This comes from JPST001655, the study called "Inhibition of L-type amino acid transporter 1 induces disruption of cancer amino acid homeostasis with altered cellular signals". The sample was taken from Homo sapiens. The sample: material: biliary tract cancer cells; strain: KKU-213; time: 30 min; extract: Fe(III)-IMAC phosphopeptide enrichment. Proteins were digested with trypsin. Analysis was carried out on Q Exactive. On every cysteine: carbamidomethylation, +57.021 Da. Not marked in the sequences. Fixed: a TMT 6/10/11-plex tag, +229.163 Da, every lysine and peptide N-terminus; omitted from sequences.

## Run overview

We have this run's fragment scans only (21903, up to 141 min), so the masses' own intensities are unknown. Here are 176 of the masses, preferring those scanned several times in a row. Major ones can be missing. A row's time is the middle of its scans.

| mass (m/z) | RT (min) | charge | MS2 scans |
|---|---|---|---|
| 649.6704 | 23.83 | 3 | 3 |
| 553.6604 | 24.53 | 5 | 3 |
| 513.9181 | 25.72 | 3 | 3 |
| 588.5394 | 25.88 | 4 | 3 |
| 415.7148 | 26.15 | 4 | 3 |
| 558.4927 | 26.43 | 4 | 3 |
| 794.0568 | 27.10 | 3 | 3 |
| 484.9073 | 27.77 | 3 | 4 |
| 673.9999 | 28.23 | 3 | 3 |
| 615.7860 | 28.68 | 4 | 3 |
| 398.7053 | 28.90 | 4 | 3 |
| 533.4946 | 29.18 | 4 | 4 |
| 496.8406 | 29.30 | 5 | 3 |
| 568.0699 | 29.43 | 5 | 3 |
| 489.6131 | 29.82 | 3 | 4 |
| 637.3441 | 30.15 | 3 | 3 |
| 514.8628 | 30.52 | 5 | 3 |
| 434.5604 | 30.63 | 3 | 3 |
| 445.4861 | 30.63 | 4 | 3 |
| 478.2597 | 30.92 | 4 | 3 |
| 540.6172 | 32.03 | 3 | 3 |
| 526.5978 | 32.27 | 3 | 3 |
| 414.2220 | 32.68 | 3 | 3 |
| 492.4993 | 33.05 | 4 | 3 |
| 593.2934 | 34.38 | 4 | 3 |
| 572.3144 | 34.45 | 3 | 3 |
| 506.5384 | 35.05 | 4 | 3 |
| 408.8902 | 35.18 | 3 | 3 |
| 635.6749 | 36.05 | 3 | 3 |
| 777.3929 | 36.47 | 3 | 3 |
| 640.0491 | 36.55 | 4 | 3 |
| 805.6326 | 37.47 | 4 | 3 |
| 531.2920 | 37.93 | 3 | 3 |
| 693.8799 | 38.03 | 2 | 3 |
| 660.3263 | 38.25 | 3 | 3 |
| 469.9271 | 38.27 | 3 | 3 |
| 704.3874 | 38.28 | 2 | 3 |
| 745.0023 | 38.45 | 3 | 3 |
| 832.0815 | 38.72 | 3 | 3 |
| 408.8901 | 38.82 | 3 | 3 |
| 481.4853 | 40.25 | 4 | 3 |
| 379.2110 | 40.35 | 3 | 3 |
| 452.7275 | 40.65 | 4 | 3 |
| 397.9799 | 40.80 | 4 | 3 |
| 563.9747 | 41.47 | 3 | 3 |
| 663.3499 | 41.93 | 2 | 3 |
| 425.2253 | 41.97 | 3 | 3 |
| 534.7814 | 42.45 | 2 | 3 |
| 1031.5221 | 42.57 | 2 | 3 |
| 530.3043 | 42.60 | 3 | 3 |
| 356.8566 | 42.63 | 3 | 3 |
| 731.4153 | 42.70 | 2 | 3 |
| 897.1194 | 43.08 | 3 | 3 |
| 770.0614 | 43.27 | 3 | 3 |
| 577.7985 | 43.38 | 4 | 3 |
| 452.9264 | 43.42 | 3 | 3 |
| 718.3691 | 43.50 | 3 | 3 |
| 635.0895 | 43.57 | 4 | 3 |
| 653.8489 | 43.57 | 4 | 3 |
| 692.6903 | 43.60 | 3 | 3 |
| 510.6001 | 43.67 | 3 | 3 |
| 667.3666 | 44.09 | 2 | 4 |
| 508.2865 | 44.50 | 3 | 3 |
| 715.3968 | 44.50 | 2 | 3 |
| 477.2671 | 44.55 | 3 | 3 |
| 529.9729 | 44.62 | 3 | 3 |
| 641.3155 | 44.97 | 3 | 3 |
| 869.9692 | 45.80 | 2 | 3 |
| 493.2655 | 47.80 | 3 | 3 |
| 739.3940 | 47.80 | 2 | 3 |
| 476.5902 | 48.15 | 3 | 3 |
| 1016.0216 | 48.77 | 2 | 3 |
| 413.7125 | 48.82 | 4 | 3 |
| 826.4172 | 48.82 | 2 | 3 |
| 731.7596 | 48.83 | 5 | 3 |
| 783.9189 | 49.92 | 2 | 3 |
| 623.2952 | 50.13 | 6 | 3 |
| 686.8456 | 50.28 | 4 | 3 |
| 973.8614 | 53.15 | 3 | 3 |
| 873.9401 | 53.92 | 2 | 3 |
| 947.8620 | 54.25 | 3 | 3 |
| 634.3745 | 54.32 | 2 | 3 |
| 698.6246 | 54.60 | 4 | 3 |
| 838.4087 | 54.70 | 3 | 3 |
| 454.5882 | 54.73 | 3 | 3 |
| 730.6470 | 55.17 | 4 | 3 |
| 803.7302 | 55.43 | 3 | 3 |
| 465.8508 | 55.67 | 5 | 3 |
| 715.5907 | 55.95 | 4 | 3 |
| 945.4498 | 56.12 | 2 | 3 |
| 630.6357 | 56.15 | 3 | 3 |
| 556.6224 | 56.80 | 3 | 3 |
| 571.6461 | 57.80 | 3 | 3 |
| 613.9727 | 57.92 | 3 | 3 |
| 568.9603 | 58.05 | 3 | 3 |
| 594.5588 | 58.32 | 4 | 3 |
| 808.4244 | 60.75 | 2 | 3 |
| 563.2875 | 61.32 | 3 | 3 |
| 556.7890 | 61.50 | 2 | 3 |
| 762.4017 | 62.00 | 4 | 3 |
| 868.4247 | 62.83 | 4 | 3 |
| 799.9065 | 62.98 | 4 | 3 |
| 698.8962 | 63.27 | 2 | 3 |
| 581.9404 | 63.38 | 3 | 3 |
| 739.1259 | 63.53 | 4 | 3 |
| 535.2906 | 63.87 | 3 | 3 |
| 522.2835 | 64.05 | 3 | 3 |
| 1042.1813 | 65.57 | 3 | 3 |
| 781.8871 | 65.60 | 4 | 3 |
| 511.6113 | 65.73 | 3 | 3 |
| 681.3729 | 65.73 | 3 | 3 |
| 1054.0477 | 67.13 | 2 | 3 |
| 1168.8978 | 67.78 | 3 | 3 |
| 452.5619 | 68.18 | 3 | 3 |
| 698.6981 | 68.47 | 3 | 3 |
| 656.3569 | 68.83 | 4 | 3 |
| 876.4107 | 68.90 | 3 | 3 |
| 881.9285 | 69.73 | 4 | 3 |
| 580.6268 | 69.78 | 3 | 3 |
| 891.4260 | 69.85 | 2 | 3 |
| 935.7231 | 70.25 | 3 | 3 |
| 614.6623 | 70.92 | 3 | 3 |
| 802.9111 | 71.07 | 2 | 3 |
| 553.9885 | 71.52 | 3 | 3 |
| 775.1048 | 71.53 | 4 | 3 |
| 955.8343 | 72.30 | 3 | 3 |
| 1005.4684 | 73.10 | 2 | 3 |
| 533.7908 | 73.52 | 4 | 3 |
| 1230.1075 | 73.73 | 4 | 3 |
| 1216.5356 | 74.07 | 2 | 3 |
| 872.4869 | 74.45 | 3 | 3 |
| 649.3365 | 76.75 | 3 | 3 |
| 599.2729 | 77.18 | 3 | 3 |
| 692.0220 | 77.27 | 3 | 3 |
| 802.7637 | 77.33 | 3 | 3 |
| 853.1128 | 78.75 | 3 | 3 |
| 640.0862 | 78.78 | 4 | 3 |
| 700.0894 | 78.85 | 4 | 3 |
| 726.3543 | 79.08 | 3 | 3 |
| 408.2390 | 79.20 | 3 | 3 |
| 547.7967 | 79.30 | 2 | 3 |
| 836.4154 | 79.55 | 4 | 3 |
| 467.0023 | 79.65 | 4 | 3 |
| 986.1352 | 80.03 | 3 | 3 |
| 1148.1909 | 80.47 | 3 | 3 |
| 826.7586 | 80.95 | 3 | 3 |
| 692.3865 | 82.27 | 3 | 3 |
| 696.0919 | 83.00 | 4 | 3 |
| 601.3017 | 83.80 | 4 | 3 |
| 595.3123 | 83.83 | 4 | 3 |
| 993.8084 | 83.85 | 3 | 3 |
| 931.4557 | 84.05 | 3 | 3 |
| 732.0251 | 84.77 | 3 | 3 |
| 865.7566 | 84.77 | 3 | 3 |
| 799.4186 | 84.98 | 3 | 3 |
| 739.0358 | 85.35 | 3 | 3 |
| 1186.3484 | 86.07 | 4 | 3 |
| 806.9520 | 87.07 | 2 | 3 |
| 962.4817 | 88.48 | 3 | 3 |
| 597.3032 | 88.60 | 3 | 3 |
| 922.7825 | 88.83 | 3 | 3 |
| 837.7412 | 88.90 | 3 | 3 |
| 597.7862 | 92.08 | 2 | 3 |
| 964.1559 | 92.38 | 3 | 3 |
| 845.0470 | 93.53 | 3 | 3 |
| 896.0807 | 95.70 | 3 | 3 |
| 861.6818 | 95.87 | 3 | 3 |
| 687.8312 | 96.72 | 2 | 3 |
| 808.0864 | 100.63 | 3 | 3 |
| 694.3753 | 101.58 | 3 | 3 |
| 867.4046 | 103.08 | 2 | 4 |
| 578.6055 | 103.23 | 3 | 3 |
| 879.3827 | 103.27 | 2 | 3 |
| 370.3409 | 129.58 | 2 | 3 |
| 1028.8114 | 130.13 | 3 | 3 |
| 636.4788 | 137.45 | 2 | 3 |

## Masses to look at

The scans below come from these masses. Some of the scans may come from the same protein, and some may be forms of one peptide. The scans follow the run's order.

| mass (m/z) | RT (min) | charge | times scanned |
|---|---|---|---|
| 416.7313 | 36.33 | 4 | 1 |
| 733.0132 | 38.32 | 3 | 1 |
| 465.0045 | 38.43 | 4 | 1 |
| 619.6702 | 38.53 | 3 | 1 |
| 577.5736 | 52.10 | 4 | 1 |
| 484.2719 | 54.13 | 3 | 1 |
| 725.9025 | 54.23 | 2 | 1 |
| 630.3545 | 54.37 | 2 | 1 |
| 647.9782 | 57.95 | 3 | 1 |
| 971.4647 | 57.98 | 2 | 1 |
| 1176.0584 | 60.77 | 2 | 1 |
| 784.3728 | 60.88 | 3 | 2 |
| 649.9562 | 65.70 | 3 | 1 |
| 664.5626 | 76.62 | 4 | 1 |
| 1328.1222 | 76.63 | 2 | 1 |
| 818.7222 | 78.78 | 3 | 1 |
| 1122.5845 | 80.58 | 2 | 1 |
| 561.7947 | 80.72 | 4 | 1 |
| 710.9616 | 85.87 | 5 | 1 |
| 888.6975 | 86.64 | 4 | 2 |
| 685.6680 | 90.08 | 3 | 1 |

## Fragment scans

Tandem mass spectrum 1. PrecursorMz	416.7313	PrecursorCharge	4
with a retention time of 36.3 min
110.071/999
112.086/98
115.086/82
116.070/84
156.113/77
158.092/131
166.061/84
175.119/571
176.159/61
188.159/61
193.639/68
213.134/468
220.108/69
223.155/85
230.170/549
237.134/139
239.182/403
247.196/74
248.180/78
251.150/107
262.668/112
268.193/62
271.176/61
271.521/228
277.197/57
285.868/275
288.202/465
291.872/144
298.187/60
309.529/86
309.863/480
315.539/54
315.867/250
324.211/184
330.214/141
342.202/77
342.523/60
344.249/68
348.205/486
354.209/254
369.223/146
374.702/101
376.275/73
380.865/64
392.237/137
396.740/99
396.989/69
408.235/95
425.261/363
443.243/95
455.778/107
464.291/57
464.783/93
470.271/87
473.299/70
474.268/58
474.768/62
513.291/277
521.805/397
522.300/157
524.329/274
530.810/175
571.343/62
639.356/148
Matched peaks: 175.119 (y1), 288.202 (y2), 425.261 (y3), 213.134 (y3++), 524.329 (y4), 262.668 (y4++), 639.356 (y5), 193.639 (b1++), 342.523 (b4+++), 380.865 (b5+++), 158.092 (y1-NH3), 271.176 (y2-NH3), 408.235 (y3-NH3), 464.291 (b4-H3PO4++), 521.805 (b5-H3PO4++), 571.343 (b6-H3PO4++), 392.237 (prec-H3PO4++++), 223.155 (internal-HL-CO), 237.134 (internal-VH), 251.150 (internal-HL), 110.071 (imm(H)), 112.086 (imm(R-NH3)), 230.170 (whole tag)
Putative peptide: RKS(ph)DDVHLR
Reliability: confident, 99%
Source protein: Lysine-specific demethylase 2B (KDM2B, Q8NHM5)

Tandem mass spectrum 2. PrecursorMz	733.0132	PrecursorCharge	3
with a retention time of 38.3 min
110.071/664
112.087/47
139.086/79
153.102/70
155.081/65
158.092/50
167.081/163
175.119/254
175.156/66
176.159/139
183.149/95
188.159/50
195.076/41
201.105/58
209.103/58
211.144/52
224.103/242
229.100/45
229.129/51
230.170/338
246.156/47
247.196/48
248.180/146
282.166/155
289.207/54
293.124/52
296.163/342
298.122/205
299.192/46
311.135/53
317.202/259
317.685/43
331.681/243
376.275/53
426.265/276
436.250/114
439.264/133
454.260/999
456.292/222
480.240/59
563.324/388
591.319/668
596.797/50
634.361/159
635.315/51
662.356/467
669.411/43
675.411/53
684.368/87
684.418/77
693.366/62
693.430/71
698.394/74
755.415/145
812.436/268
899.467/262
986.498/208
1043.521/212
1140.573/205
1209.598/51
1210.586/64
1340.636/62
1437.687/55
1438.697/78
Matched peaks: 175.119 (y1), 246.156 (y2), 456.292 (y4), 698.394 (y7), 755.415 (y8), 812.436 (y9), 899.467 (y10), 986.498 (y11), 1043.521 (y12), 1140.573 (y13), 317.202 (b1), 454.260 (b2), 591.319 (b3), 296.163 (b3++), 662.356 (b4), 331.681 (b4++), 158.092 (y1-NH3), 229.129 (y2-NH3), 439.264 (y4-NH3), 1209.598 (y14-H3PO4), 1340.636 (y15-H3PO4), 1437.687 (y16-H3PO4), 436.250 (b2-H2O), 480.240 (b7-H3PO4++), 289.207 (a1), 426.265 (a2), 563.324 (a3), 634.361 (a4), 155.081 (internal-PG), 183.149 (internal-PL-CO), 201.105 (internal-PM-CO), 209.103 (internal-HA), 211.144 (internal-PL), 229.100 (internal-PM), 110.071 (imm(H)), 112.087 (imm(R-NH3)), 230.170 (whole tag), 1438.697 (y16-H3PO4 isotope)
Putative peptide: SHHAPMS(ph)PGSSGGGGQPLAR
Reliability: confident, 99%
Source protein: AT-rich interactive domain-containing protein 1A (ARID1A, O14497)

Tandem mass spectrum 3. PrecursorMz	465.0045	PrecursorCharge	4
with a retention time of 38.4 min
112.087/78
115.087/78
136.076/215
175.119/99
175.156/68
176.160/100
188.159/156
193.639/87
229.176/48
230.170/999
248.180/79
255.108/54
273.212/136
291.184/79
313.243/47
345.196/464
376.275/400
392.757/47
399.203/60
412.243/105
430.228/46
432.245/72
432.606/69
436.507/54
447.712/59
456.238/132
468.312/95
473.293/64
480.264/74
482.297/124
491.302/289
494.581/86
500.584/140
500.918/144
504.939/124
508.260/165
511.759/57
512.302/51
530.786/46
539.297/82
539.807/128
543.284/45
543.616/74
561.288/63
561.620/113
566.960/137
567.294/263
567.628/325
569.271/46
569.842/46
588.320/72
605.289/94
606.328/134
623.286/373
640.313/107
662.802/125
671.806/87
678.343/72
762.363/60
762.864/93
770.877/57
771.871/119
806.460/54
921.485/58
Matched peaks: 376.275 (y1), 491.302 (y2), 606.328 (y3), 482.297 (y4++), 539.807 (y5++), 412.243 (y6+++), 504.939 (y8+++), 345.196 (b1), 508.260 (b2), 623.286 (b3), 447.712 (b5++), 456.238 (b7+++), 494.581 (b8+++), 473.293 (y2-H2O), 588.320 (y3-H2O), 762.363 (b4-NH3), 480.264 (a2), 112.087 (imm(R-NH3)), 136.076 (imm(Y)), 230.170 (whole tag)
Putative peptide: DYDRDKDDK
Reliability: confident, 99%
Source protein: Reticulocalbin-1 (RCN1, Q15293)

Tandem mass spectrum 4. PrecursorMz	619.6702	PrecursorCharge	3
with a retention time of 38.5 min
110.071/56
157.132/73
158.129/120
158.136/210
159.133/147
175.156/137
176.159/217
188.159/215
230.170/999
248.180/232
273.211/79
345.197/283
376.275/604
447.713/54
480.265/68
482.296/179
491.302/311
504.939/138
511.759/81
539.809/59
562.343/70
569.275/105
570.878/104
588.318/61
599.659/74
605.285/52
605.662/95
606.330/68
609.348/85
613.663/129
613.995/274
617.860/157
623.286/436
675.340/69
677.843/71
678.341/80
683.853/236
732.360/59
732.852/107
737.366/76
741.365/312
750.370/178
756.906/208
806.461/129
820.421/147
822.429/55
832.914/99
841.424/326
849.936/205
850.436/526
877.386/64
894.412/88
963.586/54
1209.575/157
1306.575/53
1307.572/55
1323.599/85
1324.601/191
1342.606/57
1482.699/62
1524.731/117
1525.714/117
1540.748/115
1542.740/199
Same neutral mass as scan 3, in a different charge state and at about the same time. The peaks in common include that scan's b3, b5++, y1, y2, y3, y4++, y5++ and y8+++.
Matched peaks: 376.275 (y1), 491.302 (y2), 606.330 (y3), 963.586 (y4), 482.296 (y4++), 539.809 (y5++), 617.860 (y6++), 756.906 (y8++), 504.939 (y8+++), 345.197 (b1), 623.286 (b3), 894.412 (b5), 447.713 (b5++), 683.853 (b7++), 741.365 (b8++), 588.318 (y3-H2O), 609.348 (y6-NH3++), 877.386 (b5-NH3), 675.340 (b7-NH3++), 732.360 (b8-H2O++), 732.852 (b8-NH3++), 480.265 (a2), 613.663 (prec-H2O+++), 613.995 (prec-NH3+++), 230.170 (whole tag)
Putative peptide: DYDRDKDDK
Reliability: confident, 99%
Source protein: Reticulocalbin-1 (RCN1, Q15293)

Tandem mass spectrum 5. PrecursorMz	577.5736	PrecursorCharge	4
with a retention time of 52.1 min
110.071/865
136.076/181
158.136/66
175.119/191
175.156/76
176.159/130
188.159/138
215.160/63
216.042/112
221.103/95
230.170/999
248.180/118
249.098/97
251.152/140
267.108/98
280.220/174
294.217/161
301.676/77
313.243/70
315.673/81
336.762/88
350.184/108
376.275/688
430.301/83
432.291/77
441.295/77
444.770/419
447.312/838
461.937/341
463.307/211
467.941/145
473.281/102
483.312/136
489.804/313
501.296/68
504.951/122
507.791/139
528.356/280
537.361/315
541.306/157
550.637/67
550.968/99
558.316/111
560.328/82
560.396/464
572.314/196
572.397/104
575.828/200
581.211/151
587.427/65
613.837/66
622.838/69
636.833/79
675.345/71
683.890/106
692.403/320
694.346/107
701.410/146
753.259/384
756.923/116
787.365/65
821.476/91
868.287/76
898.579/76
Matched peaks: 376.275 (y1), 447.312 (y2), 560.396 (y3), 501.296 (b2), 251.152 (b2++), 315.673 (b3++), 350.184 (b4-H3PO4++), 692.403 (b8-H3PO4++), 756.923 (b9-H3PO4++), 110.071 (imm(H)), 230.170 (whole tag)
Putative peptide: RDES(ph)LKVDEHLAK
Reliability: confident, 99%
Source protein: Annexin A3 (ANXA3, P12429)

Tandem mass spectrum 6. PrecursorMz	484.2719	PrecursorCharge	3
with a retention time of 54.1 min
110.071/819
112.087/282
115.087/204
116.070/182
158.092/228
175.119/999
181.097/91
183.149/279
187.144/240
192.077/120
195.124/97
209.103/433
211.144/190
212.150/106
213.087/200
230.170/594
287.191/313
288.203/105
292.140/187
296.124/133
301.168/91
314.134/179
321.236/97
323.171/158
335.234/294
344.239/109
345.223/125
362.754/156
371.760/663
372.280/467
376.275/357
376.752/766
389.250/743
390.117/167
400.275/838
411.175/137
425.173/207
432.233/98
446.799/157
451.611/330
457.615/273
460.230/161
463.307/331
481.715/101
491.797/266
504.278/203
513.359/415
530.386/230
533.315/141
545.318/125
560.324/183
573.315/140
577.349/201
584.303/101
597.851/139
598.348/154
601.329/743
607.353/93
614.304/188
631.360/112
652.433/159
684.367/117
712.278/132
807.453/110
Matched peaks: 175.119 (y1), 288.203 (y2), 389.250 (y3), 504.278 (y4), 601.329 (y5), 301.168 (y5++), 287.191 (b1), 400.275 (b2), 513.359 (b3), 335.234 (b4++), 158.092 (y1-NH3), 584.303 (y5-NH3), 684.367 (y6-H3PO4), 652.433 (b4-NH3), 376.752 (b5-H3PO4++), 533.315 (b8-H3PO4++), 372.280 (a2), 451.611 (prec-H3PO4+++), 213.087 (internal-PD), 296.124 (internal-PDT-H2O), 314.134 (internal-PDT), 112.087 (imm(R-NH3)), 230.170 (whole tag)
Putative peptide: GILRT(ph)PDTIR
Reliability: confident, 99%
Source protein: Clathrin heavy chain 1 (CLTC, Q00610)

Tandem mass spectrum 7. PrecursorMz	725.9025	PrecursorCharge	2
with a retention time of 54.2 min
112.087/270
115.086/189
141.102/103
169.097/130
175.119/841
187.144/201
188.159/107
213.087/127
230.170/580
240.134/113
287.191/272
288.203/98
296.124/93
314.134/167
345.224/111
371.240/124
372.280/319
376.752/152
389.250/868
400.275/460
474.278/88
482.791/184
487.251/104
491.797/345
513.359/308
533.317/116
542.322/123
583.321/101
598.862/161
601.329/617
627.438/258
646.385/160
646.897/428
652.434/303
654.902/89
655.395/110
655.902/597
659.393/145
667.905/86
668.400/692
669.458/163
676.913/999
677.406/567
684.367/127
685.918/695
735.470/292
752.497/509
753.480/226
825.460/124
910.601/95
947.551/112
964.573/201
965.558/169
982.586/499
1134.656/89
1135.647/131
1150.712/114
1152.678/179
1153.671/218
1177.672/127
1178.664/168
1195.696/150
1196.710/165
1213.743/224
The same neutral mass as scan 6, in a different charge state and at about the same time. Recurring here: that scan's b1, b2, b3, y1, y2, y3 and y5.
Matched peaks: 175.119 (y1), 288.203 (y2), 389.250 (y3), 601.329 (y5), 287.191 (b1), 400.275 (b2), 513.359 (b3), 669.458 (b4), 371.240 (y3-H2O), 487.251 (y4-NH3), 583.321 (y5-H2O), 684.367 (y6-H3PO4), 652.434 (b4-NH3), 752.497 (b5-H3PO4), 376.752 (b5-H3PO4++), 964.573 (b7-H3PO4), 482.791 (b7-H3PO4++), 533.317 (b8-H3PO4++), 372.280 (a2), 676.913 (prec-H3PO4++), 213.087 (internal-PD), 296.124 (internal-PDT-H2O), 314.134 (internal-PDT), 112.087 (imm(R-NH3)), 230.170 (whole tag)
Putative peptide: GILRT(ph)PDTIR
Reliability: confident, 98%
Source protein: Clathrin heavy chain 1 (CLTC, Q00610)

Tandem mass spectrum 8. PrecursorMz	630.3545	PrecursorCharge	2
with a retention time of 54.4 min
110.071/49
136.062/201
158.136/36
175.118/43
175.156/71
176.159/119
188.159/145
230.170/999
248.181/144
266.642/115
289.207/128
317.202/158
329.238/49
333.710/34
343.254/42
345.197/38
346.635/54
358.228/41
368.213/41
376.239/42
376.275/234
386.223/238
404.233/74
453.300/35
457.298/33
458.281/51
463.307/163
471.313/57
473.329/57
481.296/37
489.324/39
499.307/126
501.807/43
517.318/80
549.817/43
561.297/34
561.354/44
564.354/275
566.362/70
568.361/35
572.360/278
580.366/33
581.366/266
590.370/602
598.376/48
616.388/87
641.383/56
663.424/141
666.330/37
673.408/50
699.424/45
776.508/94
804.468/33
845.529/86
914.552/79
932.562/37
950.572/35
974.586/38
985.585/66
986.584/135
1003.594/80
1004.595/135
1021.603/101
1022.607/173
Matched peaks: 376.275 (y1), 463.307 (y2), 564.354 (y3), 663.424 (y4), 776.508 (y5), 317.202 (b1), 845.529 (y6-H3PO4), 386.223 (b2-H3PO4), 499.307 (b3-H3PO4), 598.376 (b4-H3PO4), 699.424 (b5-H3PO4), 289.207 (a1), 581.366 (prec-H3PO4++), 230.170 (whole tag)
Putative peptide: SS(ph)LVTSK
Reliability: confident, 98%
Source protein: Alpha-endosulfine (ENSA, O43768)

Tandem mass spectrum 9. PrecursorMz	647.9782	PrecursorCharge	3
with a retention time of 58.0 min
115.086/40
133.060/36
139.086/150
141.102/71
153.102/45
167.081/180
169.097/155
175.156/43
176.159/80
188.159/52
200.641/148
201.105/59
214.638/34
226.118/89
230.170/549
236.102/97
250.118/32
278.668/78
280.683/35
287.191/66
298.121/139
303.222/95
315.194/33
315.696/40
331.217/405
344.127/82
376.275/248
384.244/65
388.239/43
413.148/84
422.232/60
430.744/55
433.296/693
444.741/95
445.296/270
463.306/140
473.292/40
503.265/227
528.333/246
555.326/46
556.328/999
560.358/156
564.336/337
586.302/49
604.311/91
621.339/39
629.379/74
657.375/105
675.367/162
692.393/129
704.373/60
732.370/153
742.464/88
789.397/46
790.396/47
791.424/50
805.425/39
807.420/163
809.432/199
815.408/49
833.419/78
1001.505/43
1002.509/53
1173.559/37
Matched peaks: 376.275 (y1), 433.296 (y2), 564.336 (y3), 692.393 (y4), 807.420 (y5), 331.217 (b1), 556.328 (b3), 675.367 (y4-NH3), 790.396 (y5-NH3), 809.432 (b6-H3PO4), 303.222 (a1), 528.333 (a3), 226.118 (internal-PQ), 344.127 (internal-PMD), 230.170 (whole tag)
Putative peptide: TPQPSS(ph)PMDQMGK
Reliability: leaning, 75%
Also possible: TPQPS(ph)SPMDQMGK (doubtful, 20%)
Positional isomers that this scan does not fully resolve.
Source protein: AT-rich interactive domain-containing protein 1A (ARID1A, O14497)

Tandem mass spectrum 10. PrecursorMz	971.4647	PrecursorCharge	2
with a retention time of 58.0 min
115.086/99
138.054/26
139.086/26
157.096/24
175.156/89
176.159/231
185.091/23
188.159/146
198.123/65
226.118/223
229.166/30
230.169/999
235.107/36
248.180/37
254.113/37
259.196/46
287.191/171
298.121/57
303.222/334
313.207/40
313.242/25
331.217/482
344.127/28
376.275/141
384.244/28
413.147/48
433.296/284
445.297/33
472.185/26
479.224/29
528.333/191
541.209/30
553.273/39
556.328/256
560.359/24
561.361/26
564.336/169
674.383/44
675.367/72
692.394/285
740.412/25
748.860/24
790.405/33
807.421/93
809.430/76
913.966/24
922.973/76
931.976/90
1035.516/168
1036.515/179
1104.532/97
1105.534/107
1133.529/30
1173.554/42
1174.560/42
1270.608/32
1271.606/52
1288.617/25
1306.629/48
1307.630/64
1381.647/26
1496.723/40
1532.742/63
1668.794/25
Matched peaks: 376.275 (y1), 433.296 (y2), 564.336 (y3), 692.394 (y4), 807.421 (y5), 1035.516 (y7), 331.217 (b1), 556.328 (b3), 740.412 (b5), 674.383 (y4-H2O), 675.367 (y4-NH3), 1104.532 (y8-H3PO4), 1288.617 (y10-H3PO4), 809.430 (b6-H3PO4), 303.222 (a1), 528.333 (a3), 157.096 (internal-PS-CO), 185.091 (internal-PS), 198.123 (internal-PQ-CO), 226.118 (internal-PQ), 344.127 (internal-PMD), 472.185 (internal-PMDQ), 230.169 (whole tag), 1036.515 (y7 isotope), 1105.534 (y8-H3PO4 isotope)
Putative peptide: TPQPSS(ph)PMDQMGK
Reliability: confident, 99%
Source protein: AT-rich interactive domain-containing protein 1A (ARID1A, O14497)

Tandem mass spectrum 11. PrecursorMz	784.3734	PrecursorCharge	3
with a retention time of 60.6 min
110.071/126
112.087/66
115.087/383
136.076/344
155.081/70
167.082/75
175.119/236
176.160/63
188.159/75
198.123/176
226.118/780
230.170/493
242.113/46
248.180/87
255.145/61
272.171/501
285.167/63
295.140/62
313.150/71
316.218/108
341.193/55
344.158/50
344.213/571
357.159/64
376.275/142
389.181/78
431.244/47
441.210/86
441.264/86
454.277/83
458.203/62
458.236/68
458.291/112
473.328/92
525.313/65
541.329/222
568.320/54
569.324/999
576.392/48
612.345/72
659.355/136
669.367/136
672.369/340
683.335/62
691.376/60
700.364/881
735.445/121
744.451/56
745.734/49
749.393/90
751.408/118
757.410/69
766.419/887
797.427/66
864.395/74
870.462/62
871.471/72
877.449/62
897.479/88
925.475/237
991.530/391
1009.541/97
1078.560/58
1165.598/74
Matched peaks: 175.119 (y1), 272.171 (y2), 864.395 (y8), 344.213 (b1), 441.264 (b2), 569.324 (b3), 700.364 (b4), 925.475 (b6), 255.145 (y2-NH3), 341.193 (y3-H3PO4), 454.277 (y4-H3PO4), 525.313 (y5-H3PO4), 612.345 (y6-H3PO4), 669.367 (y7-H3PO4), 766.419 (y8-H3PO4), 991.530 (y10-H3PO4), 1078.560 (y11-H3PO4), 1165.598 (y12-H3PO4), 683.335 (b4-NH3), 316.218 (a1), 541.329 (a3), 672.369 (a4), 897.479 (a6), 155.081 (internal-PG), 198.123 (internal-PQ-CO), 226.118 (internal-PQ), 242.113 (internal-PGS), 295.140 (internal-SPQ-H2O), 313.150 (internal-SPQ), 357.159 (internal-PQM), 389.181 (internal-PQY), 112.087 (imm(R-NH3)), 136.076 (imm(Y)), 230.170 (whole tag)
Putative peptide: NPQMPQYSSPQPGSALS(ph)PR
Reliability: confident, 99%
Source protein: AT-rich interactive domain-containing protein 1A (ARID1A, O14497)

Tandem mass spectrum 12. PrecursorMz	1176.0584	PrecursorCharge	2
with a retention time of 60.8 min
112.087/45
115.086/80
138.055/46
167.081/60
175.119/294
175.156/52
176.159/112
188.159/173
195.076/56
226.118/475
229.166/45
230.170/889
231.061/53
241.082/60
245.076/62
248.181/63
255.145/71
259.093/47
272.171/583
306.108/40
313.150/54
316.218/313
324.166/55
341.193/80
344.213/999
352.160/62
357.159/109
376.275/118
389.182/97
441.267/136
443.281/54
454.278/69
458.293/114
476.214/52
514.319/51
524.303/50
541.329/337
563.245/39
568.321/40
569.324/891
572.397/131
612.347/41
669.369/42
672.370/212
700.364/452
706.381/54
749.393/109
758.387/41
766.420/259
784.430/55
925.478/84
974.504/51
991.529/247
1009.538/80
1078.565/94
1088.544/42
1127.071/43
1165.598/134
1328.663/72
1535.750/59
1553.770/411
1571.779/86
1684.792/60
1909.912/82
Same neutral mass as scan 11, at another charge and at about the same time. Shared peaks include that scan's b1, b2, b3, b4, b6, y1 and y2.
Matched peaks: 175.119 (y1), 272.171 (y2), 344.213 (b1), 441.267 (b2), 569.324 (b3), 700.364 (b4), 925.478 (b6), 1088.544 (b7), 255.145 (y2-NH3), 341.193 (y3-H3PO4), 454.278 (y4-H3PO4), 612.347 (y6-H3PO4), 669.369 (y7-H3PO4), 766.420 (y8-H3PO4), 991.529 (y10-H3PO4), 1078.565 (y11-H3PO4), 1165.598 (y12-H3PO4), 1328.663 (y13-H3PO4), 1553.770 (y15-H3PO4), 1909.912 (y18-H3PO4), 316.218 (a1), 541.329 (a3), 672.370 (a4), 1127.071 (prec-H3PO4++), 226.118 (internal-PQ), 313.150 (internal-SPQ), 357.159 (internal-PQM), 389.182 (internal-PQY), 476.214 (internal-PQYS), 563.245 (internal-PQYSS), 112.087 (imm(R-NH3)), 230.170 (whole tag)
Putative peptide: NPQMPQYSSPQPGSALS(ph)PR
Reliability: confident, 99%
Source protein: AT-rich interactive domain-containing protein 1A (ARID1A, O14497)

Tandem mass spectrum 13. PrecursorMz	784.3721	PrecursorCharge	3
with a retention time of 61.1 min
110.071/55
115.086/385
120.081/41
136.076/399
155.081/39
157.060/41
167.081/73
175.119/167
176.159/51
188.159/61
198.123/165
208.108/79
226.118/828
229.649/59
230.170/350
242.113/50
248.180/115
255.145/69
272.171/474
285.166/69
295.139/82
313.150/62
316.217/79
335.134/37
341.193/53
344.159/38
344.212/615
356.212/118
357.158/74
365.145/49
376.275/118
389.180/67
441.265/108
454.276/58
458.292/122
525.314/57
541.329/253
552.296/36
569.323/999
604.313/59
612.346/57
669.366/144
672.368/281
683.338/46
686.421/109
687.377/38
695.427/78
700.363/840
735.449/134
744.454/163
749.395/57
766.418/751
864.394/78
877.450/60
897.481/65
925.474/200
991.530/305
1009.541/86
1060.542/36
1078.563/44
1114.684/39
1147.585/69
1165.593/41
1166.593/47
Same precursor as scan 11. Shared peaks include scan 11's b1, b2, b3, b4, b6, y1, y2 and y8.
Matched peaks: 175.119 (y1), 272.171 (y2), 864.394 (y8), 344.212 (b1), 441.265 (b2), 569.323 (b3), 700.363 (b4), 925.474 (b6), 255.145 (y2-NH3), 341.193 (y3-H3PO4), 454.276 (y4-H3PO4), 525.314 (y5-H3PO4), 612.346 (y6-H3PO4), 669.366 (y7-H3PO4), 766.418 (y8-H3PO4), 991.530 (y10-H3PO4), 1078.563 (y11-H3PO4), 1165.593 (y12-H3PO4), 552.296 (b3-NH3), 683.338 (b4-NH3), 316.217 (a1), 541.329 (a3), 672.368 (a4), 897.481 (a6), 155.081 (internal-PG), 198.123 (internal-PQ-CO), 226.118 (internal-PQ), 242.113 (internal-PGS), 295.139 (internal-SPQ-H2O), 313.150 (internal-SPQ), 357.158 (internal-PQM), 389.180 (internal-PQY), 136.076 (imm(Y)), 230.170 (whole tag), 1166.593 (y12-H3PO4 isotope)
Putative peptide: NPQMPQYSSPQPGSALS(ph)PR
Reliability: confident, 99%
Source protein: AT-rich interactive domain-containing protein 1A (ARID1A, O14497)

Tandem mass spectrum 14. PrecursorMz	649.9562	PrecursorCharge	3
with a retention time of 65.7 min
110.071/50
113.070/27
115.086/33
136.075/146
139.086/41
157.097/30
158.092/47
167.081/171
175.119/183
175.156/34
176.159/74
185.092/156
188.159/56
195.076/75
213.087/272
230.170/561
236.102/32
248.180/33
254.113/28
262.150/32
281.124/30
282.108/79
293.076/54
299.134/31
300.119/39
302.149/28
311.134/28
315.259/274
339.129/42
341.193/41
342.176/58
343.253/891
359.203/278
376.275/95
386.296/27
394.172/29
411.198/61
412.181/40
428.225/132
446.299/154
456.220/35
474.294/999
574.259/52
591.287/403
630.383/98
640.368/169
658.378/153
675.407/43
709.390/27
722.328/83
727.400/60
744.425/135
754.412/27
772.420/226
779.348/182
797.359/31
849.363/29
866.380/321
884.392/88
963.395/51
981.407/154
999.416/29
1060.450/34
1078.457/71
Matched peaks: 175.119 (y1), 262.150 (y2), 359.203 (y3), 343.253 (b1), 474.294 (b2), 658.378 (b4), 772.420 (b5), 158.092 (y1-NH3), 341.193 (y3-H2O), 342.176 (y3-NH3), 428.225 (y4-H3PO4), 591.287 (y5-H3PO4), 722.328 (y6-H3PO4), 779.348 (y7-H3PO4), 866.380 (y8-H3PO4), 981.407 (y9-H3PO4), 1078.457 (y10-H3PO4), 640.368 (b4-H2O), 754.412 (b5-H2O), 315.259 (a1), 446.299 (a2), 630.383 (a4), 744.425 (a5), 157.097 (internal-PS-CO), 167.081 (internal-PS-H2O), 185.092 (internal-PS), 213.087 (internal-PD), 281.124 (internal-PSN-H2O), 282.108 (internal-PDS-H2O), 299.134 (internal-PSN), 300.119 (internal-PDS), 136.075 (imm(Y)), 230.170 (whole tag)
Putative peptide: LMPSNPDSGMYS(ph)PSR
Reliability: confident, 99%
Source protein: AT-rich interactive domain-containing protein 1A (ARID1A, O14497)

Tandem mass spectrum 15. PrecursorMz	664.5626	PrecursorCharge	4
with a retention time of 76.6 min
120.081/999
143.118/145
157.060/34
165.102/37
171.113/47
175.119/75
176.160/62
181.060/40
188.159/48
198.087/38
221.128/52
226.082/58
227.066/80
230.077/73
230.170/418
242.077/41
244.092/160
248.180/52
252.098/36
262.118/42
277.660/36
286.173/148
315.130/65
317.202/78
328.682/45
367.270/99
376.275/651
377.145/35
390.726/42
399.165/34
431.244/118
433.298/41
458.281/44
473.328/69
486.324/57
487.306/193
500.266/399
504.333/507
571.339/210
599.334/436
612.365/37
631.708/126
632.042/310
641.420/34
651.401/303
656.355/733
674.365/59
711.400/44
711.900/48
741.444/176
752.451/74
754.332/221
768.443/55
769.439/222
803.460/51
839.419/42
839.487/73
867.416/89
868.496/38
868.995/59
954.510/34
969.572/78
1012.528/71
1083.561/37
Matched peaks: 376.275 (y1), 504.333 (y2), 651.401 (y3), 752.451 (y4), 839.487 (y5), 954.510 (y6), 317.202 (b1), 431.244 (b2), 754.332 (b5), 867.416 (b6), 486.324 (y2-H2O), 487.306 (y2-NH3), 500.266 (b3-H3PO4), 599.334 (b4-H3PO4), 656.355 (b5-H3PO4), 769.439 (b6-H3PO4), 1012.528 (b8-H3PO4), 1083.561 (b9-H3PO4), 839.419 (a6), 143.118 (internal-GI-CO), 171.113 (internal-GI), 230.077 (internal-ND), 244.092 (internal-QD), 262.118 (internal-FN), 315.130 (internal-QDA), 377.145 (internal-FND), 120.081 (imm(F)), 230.170 (whole tag)
Putative peptide: SNS(ph)VGIQDAFNDGSDSTFQK
Reliability: confident, 99%
Source protein: AT-rich interactive domain-containing protein 1A (ARID1A, O14497)

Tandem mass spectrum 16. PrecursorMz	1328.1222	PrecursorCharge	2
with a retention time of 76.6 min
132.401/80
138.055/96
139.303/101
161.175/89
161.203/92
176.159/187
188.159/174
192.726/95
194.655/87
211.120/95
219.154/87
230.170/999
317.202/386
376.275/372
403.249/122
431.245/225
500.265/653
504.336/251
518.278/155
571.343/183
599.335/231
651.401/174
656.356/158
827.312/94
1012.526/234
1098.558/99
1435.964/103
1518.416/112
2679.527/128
Same neutral mass as scan 15, in a different charge state and at about the same time. Recurring here: scan 15's b1, b2, y1, y2 and y3.
Matched peaks: 376.275 (y1), 504.336 (y2), 651.401 (y3), 1098.558 (y8), 317.202 (b1), 431.245 (b2), 500.265 (b3-H3PO4), 599.335 (b4-H3PO4), 656.356 (b5-H3PO4), 1012.526 (b8-H3PO4), 403.249 (a2), 230.170 (whole tag)
Putative peptide: SNS(ph)VGIQDAFNDGSDSTFQK
Reliability: confident, 98%
Source protein: AT-rich interactive domain-containing protein 1A (ARID1A, O14497)

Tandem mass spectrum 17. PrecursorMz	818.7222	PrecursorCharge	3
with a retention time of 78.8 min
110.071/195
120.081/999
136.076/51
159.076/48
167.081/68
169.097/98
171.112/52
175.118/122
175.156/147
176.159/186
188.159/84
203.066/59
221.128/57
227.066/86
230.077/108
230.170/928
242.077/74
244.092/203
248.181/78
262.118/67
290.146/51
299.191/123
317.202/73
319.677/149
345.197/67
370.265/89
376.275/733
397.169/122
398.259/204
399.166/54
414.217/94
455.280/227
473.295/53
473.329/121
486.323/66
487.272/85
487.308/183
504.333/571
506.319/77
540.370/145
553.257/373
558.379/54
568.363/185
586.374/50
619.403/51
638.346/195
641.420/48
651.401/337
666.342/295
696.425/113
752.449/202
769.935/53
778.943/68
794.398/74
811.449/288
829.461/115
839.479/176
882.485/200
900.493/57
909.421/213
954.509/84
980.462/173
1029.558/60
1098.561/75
Compared with scan 15, the neutral mass is about 201.08 Da lighter. Shared peaks include scan 15's y1, y2, y3, y4, y5 and y6. Shifted by that mass: that scan's b5 to 553.257 (b3 here), b6 to 666.342 (b4 here).
Matched peaks: 376.275 (y1), 504.333 (y2), 651.401 (y3), 752.449 (y4), 839.479 (y5), 954.509 (y6), 1098.561 (y8), 397.169 (b1), 553.257 (b3), 666.342 (b4), 794.398 (b5), 909.421 (b6), 980.462 (b7), 486.323 (y2-H2O), 487.308 (y2-NH3), 398.259 (b2-H3PO4), 455.280 (b3-H3PO4), 568.363 (b4-H3PO4), 696.425 (b5-H3PO4), 811.449 (b6-H3PO4), 882.485 (b7-H3PO4), 1029.558 (b8-H3PO4), 638.346 (a4), 171.112 (internal-GI), 203.066 (internal-SD), 230.077 (internal-ND), 244.092 (internal-QD), 262.118 (internal-FN), 120.081 (imm(F)), 230.170 (whole tag)
Putative peptide: S(ph)VGIQDAFNDGSDSTFQK
Reliability: confident, 99%
Source protein: AT-rich interactive domain-containing protein 1A (ARID1A, O14497)

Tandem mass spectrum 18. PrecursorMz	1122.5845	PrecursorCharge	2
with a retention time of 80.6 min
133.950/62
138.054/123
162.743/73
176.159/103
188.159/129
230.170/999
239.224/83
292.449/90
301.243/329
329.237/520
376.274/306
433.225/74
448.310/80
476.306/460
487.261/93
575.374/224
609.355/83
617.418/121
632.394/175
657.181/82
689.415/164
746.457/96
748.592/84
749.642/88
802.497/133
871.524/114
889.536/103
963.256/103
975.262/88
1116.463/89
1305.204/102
Matched peaks: 376.274 (y1), 617.418 (y3), 746.457 (y4), 329.237 (b1), 476.306 (b2), 575.374 (b3), 632.394 (b4), 689.415 (b5), 802.497 (b6), 889.536 (b7), 871.524 (b7-H2O), 301.243 (a1), 448.310 (a2), 230.170 (whole tag)
Putative peptide: VFVGGLSPDT(ph)SEEQIK
Reliability: tentative, 40%
Also possible: VFVGGLSPDTS(ph)EEQIK (doubtful, 30%); VFVGGLS(ph)PDTSEEQIK (doubtful, 25%)
Positional isomers that this scan does not fully resolve.
Source protein: Heterogeneous nuclear ribonucleoprotein D-like (HNRNPDL, O14979)

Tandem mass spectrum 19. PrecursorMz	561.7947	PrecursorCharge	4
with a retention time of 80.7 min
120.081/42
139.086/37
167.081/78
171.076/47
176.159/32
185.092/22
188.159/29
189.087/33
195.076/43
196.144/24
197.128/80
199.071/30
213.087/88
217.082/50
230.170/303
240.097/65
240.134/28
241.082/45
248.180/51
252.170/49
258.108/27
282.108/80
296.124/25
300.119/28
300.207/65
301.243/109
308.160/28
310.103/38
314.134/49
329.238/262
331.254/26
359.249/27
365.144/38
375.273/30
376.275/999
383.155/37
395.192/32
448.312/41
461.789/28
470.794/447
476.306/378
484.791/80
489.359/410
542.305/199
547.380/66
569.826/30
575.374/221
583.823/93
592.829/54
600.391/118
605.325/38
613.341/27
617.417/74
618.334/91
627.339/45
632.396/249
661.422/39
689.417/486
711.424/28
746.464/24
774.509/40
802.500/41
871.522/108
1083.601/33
Matched peaks: 376.275 (y1), 489.359 (y2), 617.417 (y3), 746.464 (y4), 329.238 (b1), 476.306 (b2), 575.374 (b3), 632.396 (b4), 689.417 (b5), 802.500 (b6), 359.249 (y1-NH3), 600.391 (y3-NH3), 871.522 (b7-H3PO4), 1083.601 (b9-H3PO4), 301.243 (a1), 448.312 (a2), 547.380 (a3), 661.422 (a5), 774.509 (a6), 171.076 (internal-TS-H2O), 185.092 (internal-PD-CO), 189.087 (internal-TS), 199.071 (internal-DT-H2O), 213.087 (internal-PD), 217.082 (internal-DT), 240.097 (internal-EQ-H2O), 258.108 (internal-EQ), 296.124 (internal-PDT-H2O), 314.134 (internal-PDT), 120.081 (imm(F)), 230.170 (whole tag)
Putative peptide: VFVGGLS(ph)PDTSEEQIK
Reliability: confident, 99%
Source protein: Heterogeneous nuclear ribonucleoprotein D-like (HNRNPDL, O14979)

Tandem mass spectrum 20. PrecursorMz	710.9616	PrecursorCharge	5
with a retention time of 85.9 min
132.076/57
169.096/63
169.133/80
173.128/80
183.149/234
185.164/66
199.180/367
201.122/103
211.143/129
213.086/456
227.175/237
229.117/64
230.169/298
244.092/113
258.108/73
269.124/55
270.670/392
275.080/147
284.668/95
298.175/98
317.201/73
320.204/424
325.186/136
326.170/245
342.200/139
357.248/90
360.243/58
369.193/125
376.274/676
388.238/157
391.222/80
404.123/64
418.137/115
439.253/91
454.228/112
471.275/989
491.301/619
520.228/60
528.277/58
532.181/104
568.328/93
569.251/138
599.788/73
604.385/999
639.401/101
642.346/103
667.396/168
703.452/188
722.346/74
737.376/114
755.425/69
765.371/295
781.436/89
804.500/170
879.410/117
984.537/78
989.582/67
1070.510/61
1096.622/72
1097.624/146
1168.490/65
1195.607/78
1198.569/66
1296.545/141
Matched peaks: 376.274 (y1), 491.301 (y2), 604.385 (y3), 703.452 (y4), 804.500 (y5), 989.582 (y7), 317.201 (b1), 388.238 (b2), 569.251 (b3), 765.371 (b5), 879.410 (b6), 1168.490 (b8), 1296.545 (b9), 471.275 (b3-H3PO4), 568.328 (b4-H3PO4), 667.396 (b5-H3PO4), 781.436 (b6-H3PO4), 1070.510 (b8-H3PO4), 1198.569 (b9-H3PO4), 360.243 (a2), 737.376 (a5), 173.128 (internal-TV-CO), 183.149 (internal-PI-CO), 199.180 (internal-IL-CO), 201.122 (internal-TV), 211.143 (internal-PI), 213.086 (internal-PD), 227.175 (internal-IL), 229.117 (internal-DI), 244.092 (internal-NE), 258.108 (internal-EQ), 275.080 (internal-NC), 325.186 (internal-PIN), 326.170 (internal-PDI), 342.200 (internal-DIL), 404.123 (internal-NCE), 418.137 (internal-CEQ), 439.253 (internal-PDIL), 454.228 (internal-QPDI), 532.181 (internal-NCEQ), 230.169 (whole tag)
Putative peptide: SAT(ph)PVNCEQPDILVSSTPINEGQTVLDK
Reliability: confident, 99%
Source protein: TATA element modulatory factor (TMF1, P82094)

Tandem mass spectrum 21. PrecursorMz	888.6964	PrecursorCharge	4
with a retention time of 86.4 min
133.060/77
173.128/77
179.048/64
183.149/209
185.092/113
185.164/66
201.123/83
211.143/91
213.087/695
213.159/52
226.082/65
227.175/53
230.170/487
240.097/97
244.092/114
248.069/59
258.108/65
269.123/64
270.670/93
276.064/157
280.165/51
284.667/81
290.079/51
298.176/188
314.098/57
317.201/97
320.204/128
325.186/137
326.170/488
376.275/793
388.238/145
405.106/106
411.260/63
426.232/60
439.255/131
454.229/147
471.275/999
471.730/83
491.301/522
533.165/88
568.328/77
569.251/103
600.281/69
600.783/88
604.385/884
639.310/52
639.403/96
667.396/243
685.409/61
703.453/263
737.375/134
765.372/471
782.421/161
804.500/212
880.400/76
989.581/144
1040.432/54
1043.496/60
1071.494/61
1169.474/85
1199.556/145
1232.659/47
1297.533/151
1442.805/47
Matched peaks: 376.275 (y1), 491.301 (y2), 604.385 (y3), 703.453 (y4), 804.500 (y5), 989.581 (y7), 1232.659 (y9), 1442.805 (y11), 317.201 (b1), 388.238 (b2), 569.251 (b3), 765.372 (b5), 471.275 (b3-H3PO4), 568.328 (b4-H3PO4), 667.396 (b5-H3PO4), 737.375 (a5), 173.128 (internal-TV-CO), 183.149 (internal-PI-CO), 185.092 (internal-PD-CO), 185.164 (internal-LV-CO), 201.123 (internal-TV), 211.143 (internal-PI), 213.087 (internal-PD), 213.159 (internal-LV), 226.082 (internal-NE-H2O), 227.175 (internal-IL), 240.097 (internal-EQ-H2O), 244.092 (internal-NE), 258.108 (internal-EQ), 290.079 (internal-CE), 325.186 (internal-PIN), 326.170 (internal-PDI), 426.232 (internal-TPIN), 439.255 (internal-PDIL), 454.229 (internal-QPDI), 639.310 (internal-PINEGQ), 230.170 (whole tag)
Putative peptide: SAT(ph)PVNCEQPDILVSSTPINEGQTVLDK at M+1
Reliability: fairly confident, 90%
Source protein: TATA element modulatory factor (TMF1, P82094)

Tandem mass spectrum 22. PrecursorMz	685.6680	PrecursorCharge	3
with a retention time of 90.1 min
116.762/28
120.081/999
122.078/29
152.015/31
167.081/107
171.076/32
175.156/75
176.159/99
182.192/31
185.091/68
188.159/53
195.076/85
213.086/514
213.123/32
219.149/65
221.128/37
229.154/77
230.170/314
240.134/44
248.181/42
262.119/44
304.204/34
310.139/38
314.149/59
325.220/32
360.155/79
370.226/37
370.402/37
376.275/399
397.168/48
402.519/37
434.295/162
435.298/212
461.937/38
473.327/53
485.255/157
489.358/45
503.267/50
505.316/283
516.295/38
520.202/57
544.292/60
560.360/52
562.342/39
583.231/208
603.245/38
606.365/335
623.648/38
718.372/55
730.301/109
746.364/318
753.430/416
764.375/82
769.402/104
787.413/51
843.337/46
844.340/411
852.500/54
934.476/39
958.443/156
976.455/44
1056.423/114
Matched peaks: 376.275 (y1), 505.316 (y2), 606.365 (y3), 753.430 (y4), 852.500 (y5), 397.168 (b1), 583.231 (b3), 730.301 (b4), 844.340 (b5), 1056.423 (b7), 370.226 (b2-H3PO4), 485.255 (b3-H3PO4), 746.364 (b5-H3PO4), 958.443 (b7-H3PO4), 185.091 (internal-PD-CO), 213.086 (internal-PD), 262.119 (internal-FN), 360.155 (internal-PDF), 120.081 (imm(F)), 230.170 (whole tag)
Putative peptide: S(ph)ADFNPDFVFTEK
Reliability: confident, 99%
Source protein: Probable ATP-dependent RNA helicase DDX27 (DDX27, Q96GQ7)

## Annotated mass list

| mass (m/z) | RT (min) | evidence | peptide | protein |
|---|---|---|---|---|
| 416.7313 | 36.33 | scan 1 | RKS(ph)DDVHLR | KDM2B |
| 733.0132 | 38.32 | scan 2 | SHHAPMS(ph)PGSSGGGGQPLAR | ARID1A |
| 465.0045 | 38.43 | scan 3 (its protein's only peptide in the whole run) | DYDRDKDDK | RCN1 (rests on one peptide) |
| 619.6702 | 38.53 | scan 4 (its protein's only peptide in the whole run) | DYDRDKDDK | RCN1 (rests on one peptide) |
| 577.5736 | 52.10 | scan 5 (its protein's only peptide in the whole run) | RDES(ph)LKVDEHLAK | ANXA3 (rests on one peptide) |
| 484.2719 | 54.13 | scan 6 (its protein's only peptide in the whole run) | GILRT(ph)PDTIR | CLTC (rests on one peptide) |
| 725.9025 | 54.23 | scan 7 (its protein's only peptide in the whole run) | GILRT(ph)PDTIR | CLTC (rests on one peptide) |
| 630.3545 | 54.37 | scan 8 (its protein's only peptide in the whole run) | SS(ph)LVTSK | ENSA (rests on one peptide) |
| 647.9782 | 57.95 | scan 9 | TPQPSS(ph)PMDQMGK (site uncertain) | ARID1A |
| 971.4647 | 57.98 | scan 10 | TPQPSS(ph)PMDQMGK | ARID1A |
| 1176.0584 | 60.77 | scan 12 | NPQMPQYSSPQPGSALS(ph)PR | ARID1A |
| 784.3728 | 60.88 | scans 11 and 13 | NPQMPQYSSPQPGSALS(ph)PR | ARID1A |
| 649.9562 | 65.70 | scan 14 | LMPSNPDSGMYS(ph)PSR | ARID1A |
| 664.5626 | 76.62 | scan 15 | SNS(ph)VGIQDAFNDGSDSTFQK | ARID1A |
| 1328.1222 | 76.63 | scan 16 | SNS(ph)VGIQDAFNDGSDSTFQK | ARID1A |
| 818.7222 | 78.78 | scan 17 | S(ph)VGIQDAFNDGSDSTFQK | ARID1A |
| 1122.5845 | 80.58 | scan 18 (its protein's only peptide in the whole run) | VFVGGLSPDT(ph)SEEQIK (site uncertain) | HNRNPDL (rests on one peptide) |
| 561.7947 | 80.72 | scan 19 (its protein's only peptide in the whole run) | VFVGGLS(ph)PDTSEEQIK | HNRNPDL (rests on one peptide) |
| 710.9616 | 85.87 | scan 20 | SAT(ph)PVNCEQPDILVSSTPINEGQTVLDK | TMF1 |
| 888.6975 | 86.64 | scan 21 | SAT(ph)PVNCEQPDILVSSTPINEGQTVLDK at M+1 | TMF1 |
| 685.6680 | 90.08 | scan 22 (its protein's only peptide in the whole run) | S(ph)ADFNPDFVFTEK | DDX27 (rests on one peptide) |

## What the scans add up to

- Scans 2, 9, 10, 11, 12, 13, 14, 15, 16 and 17: 6 peptides of AT-rich interactive domain-containing protein 1A (ARID1A, O14497). These scans cover residues 357-389, 756-774, 1182-1201 and 1309-1323 of its 2285 residues.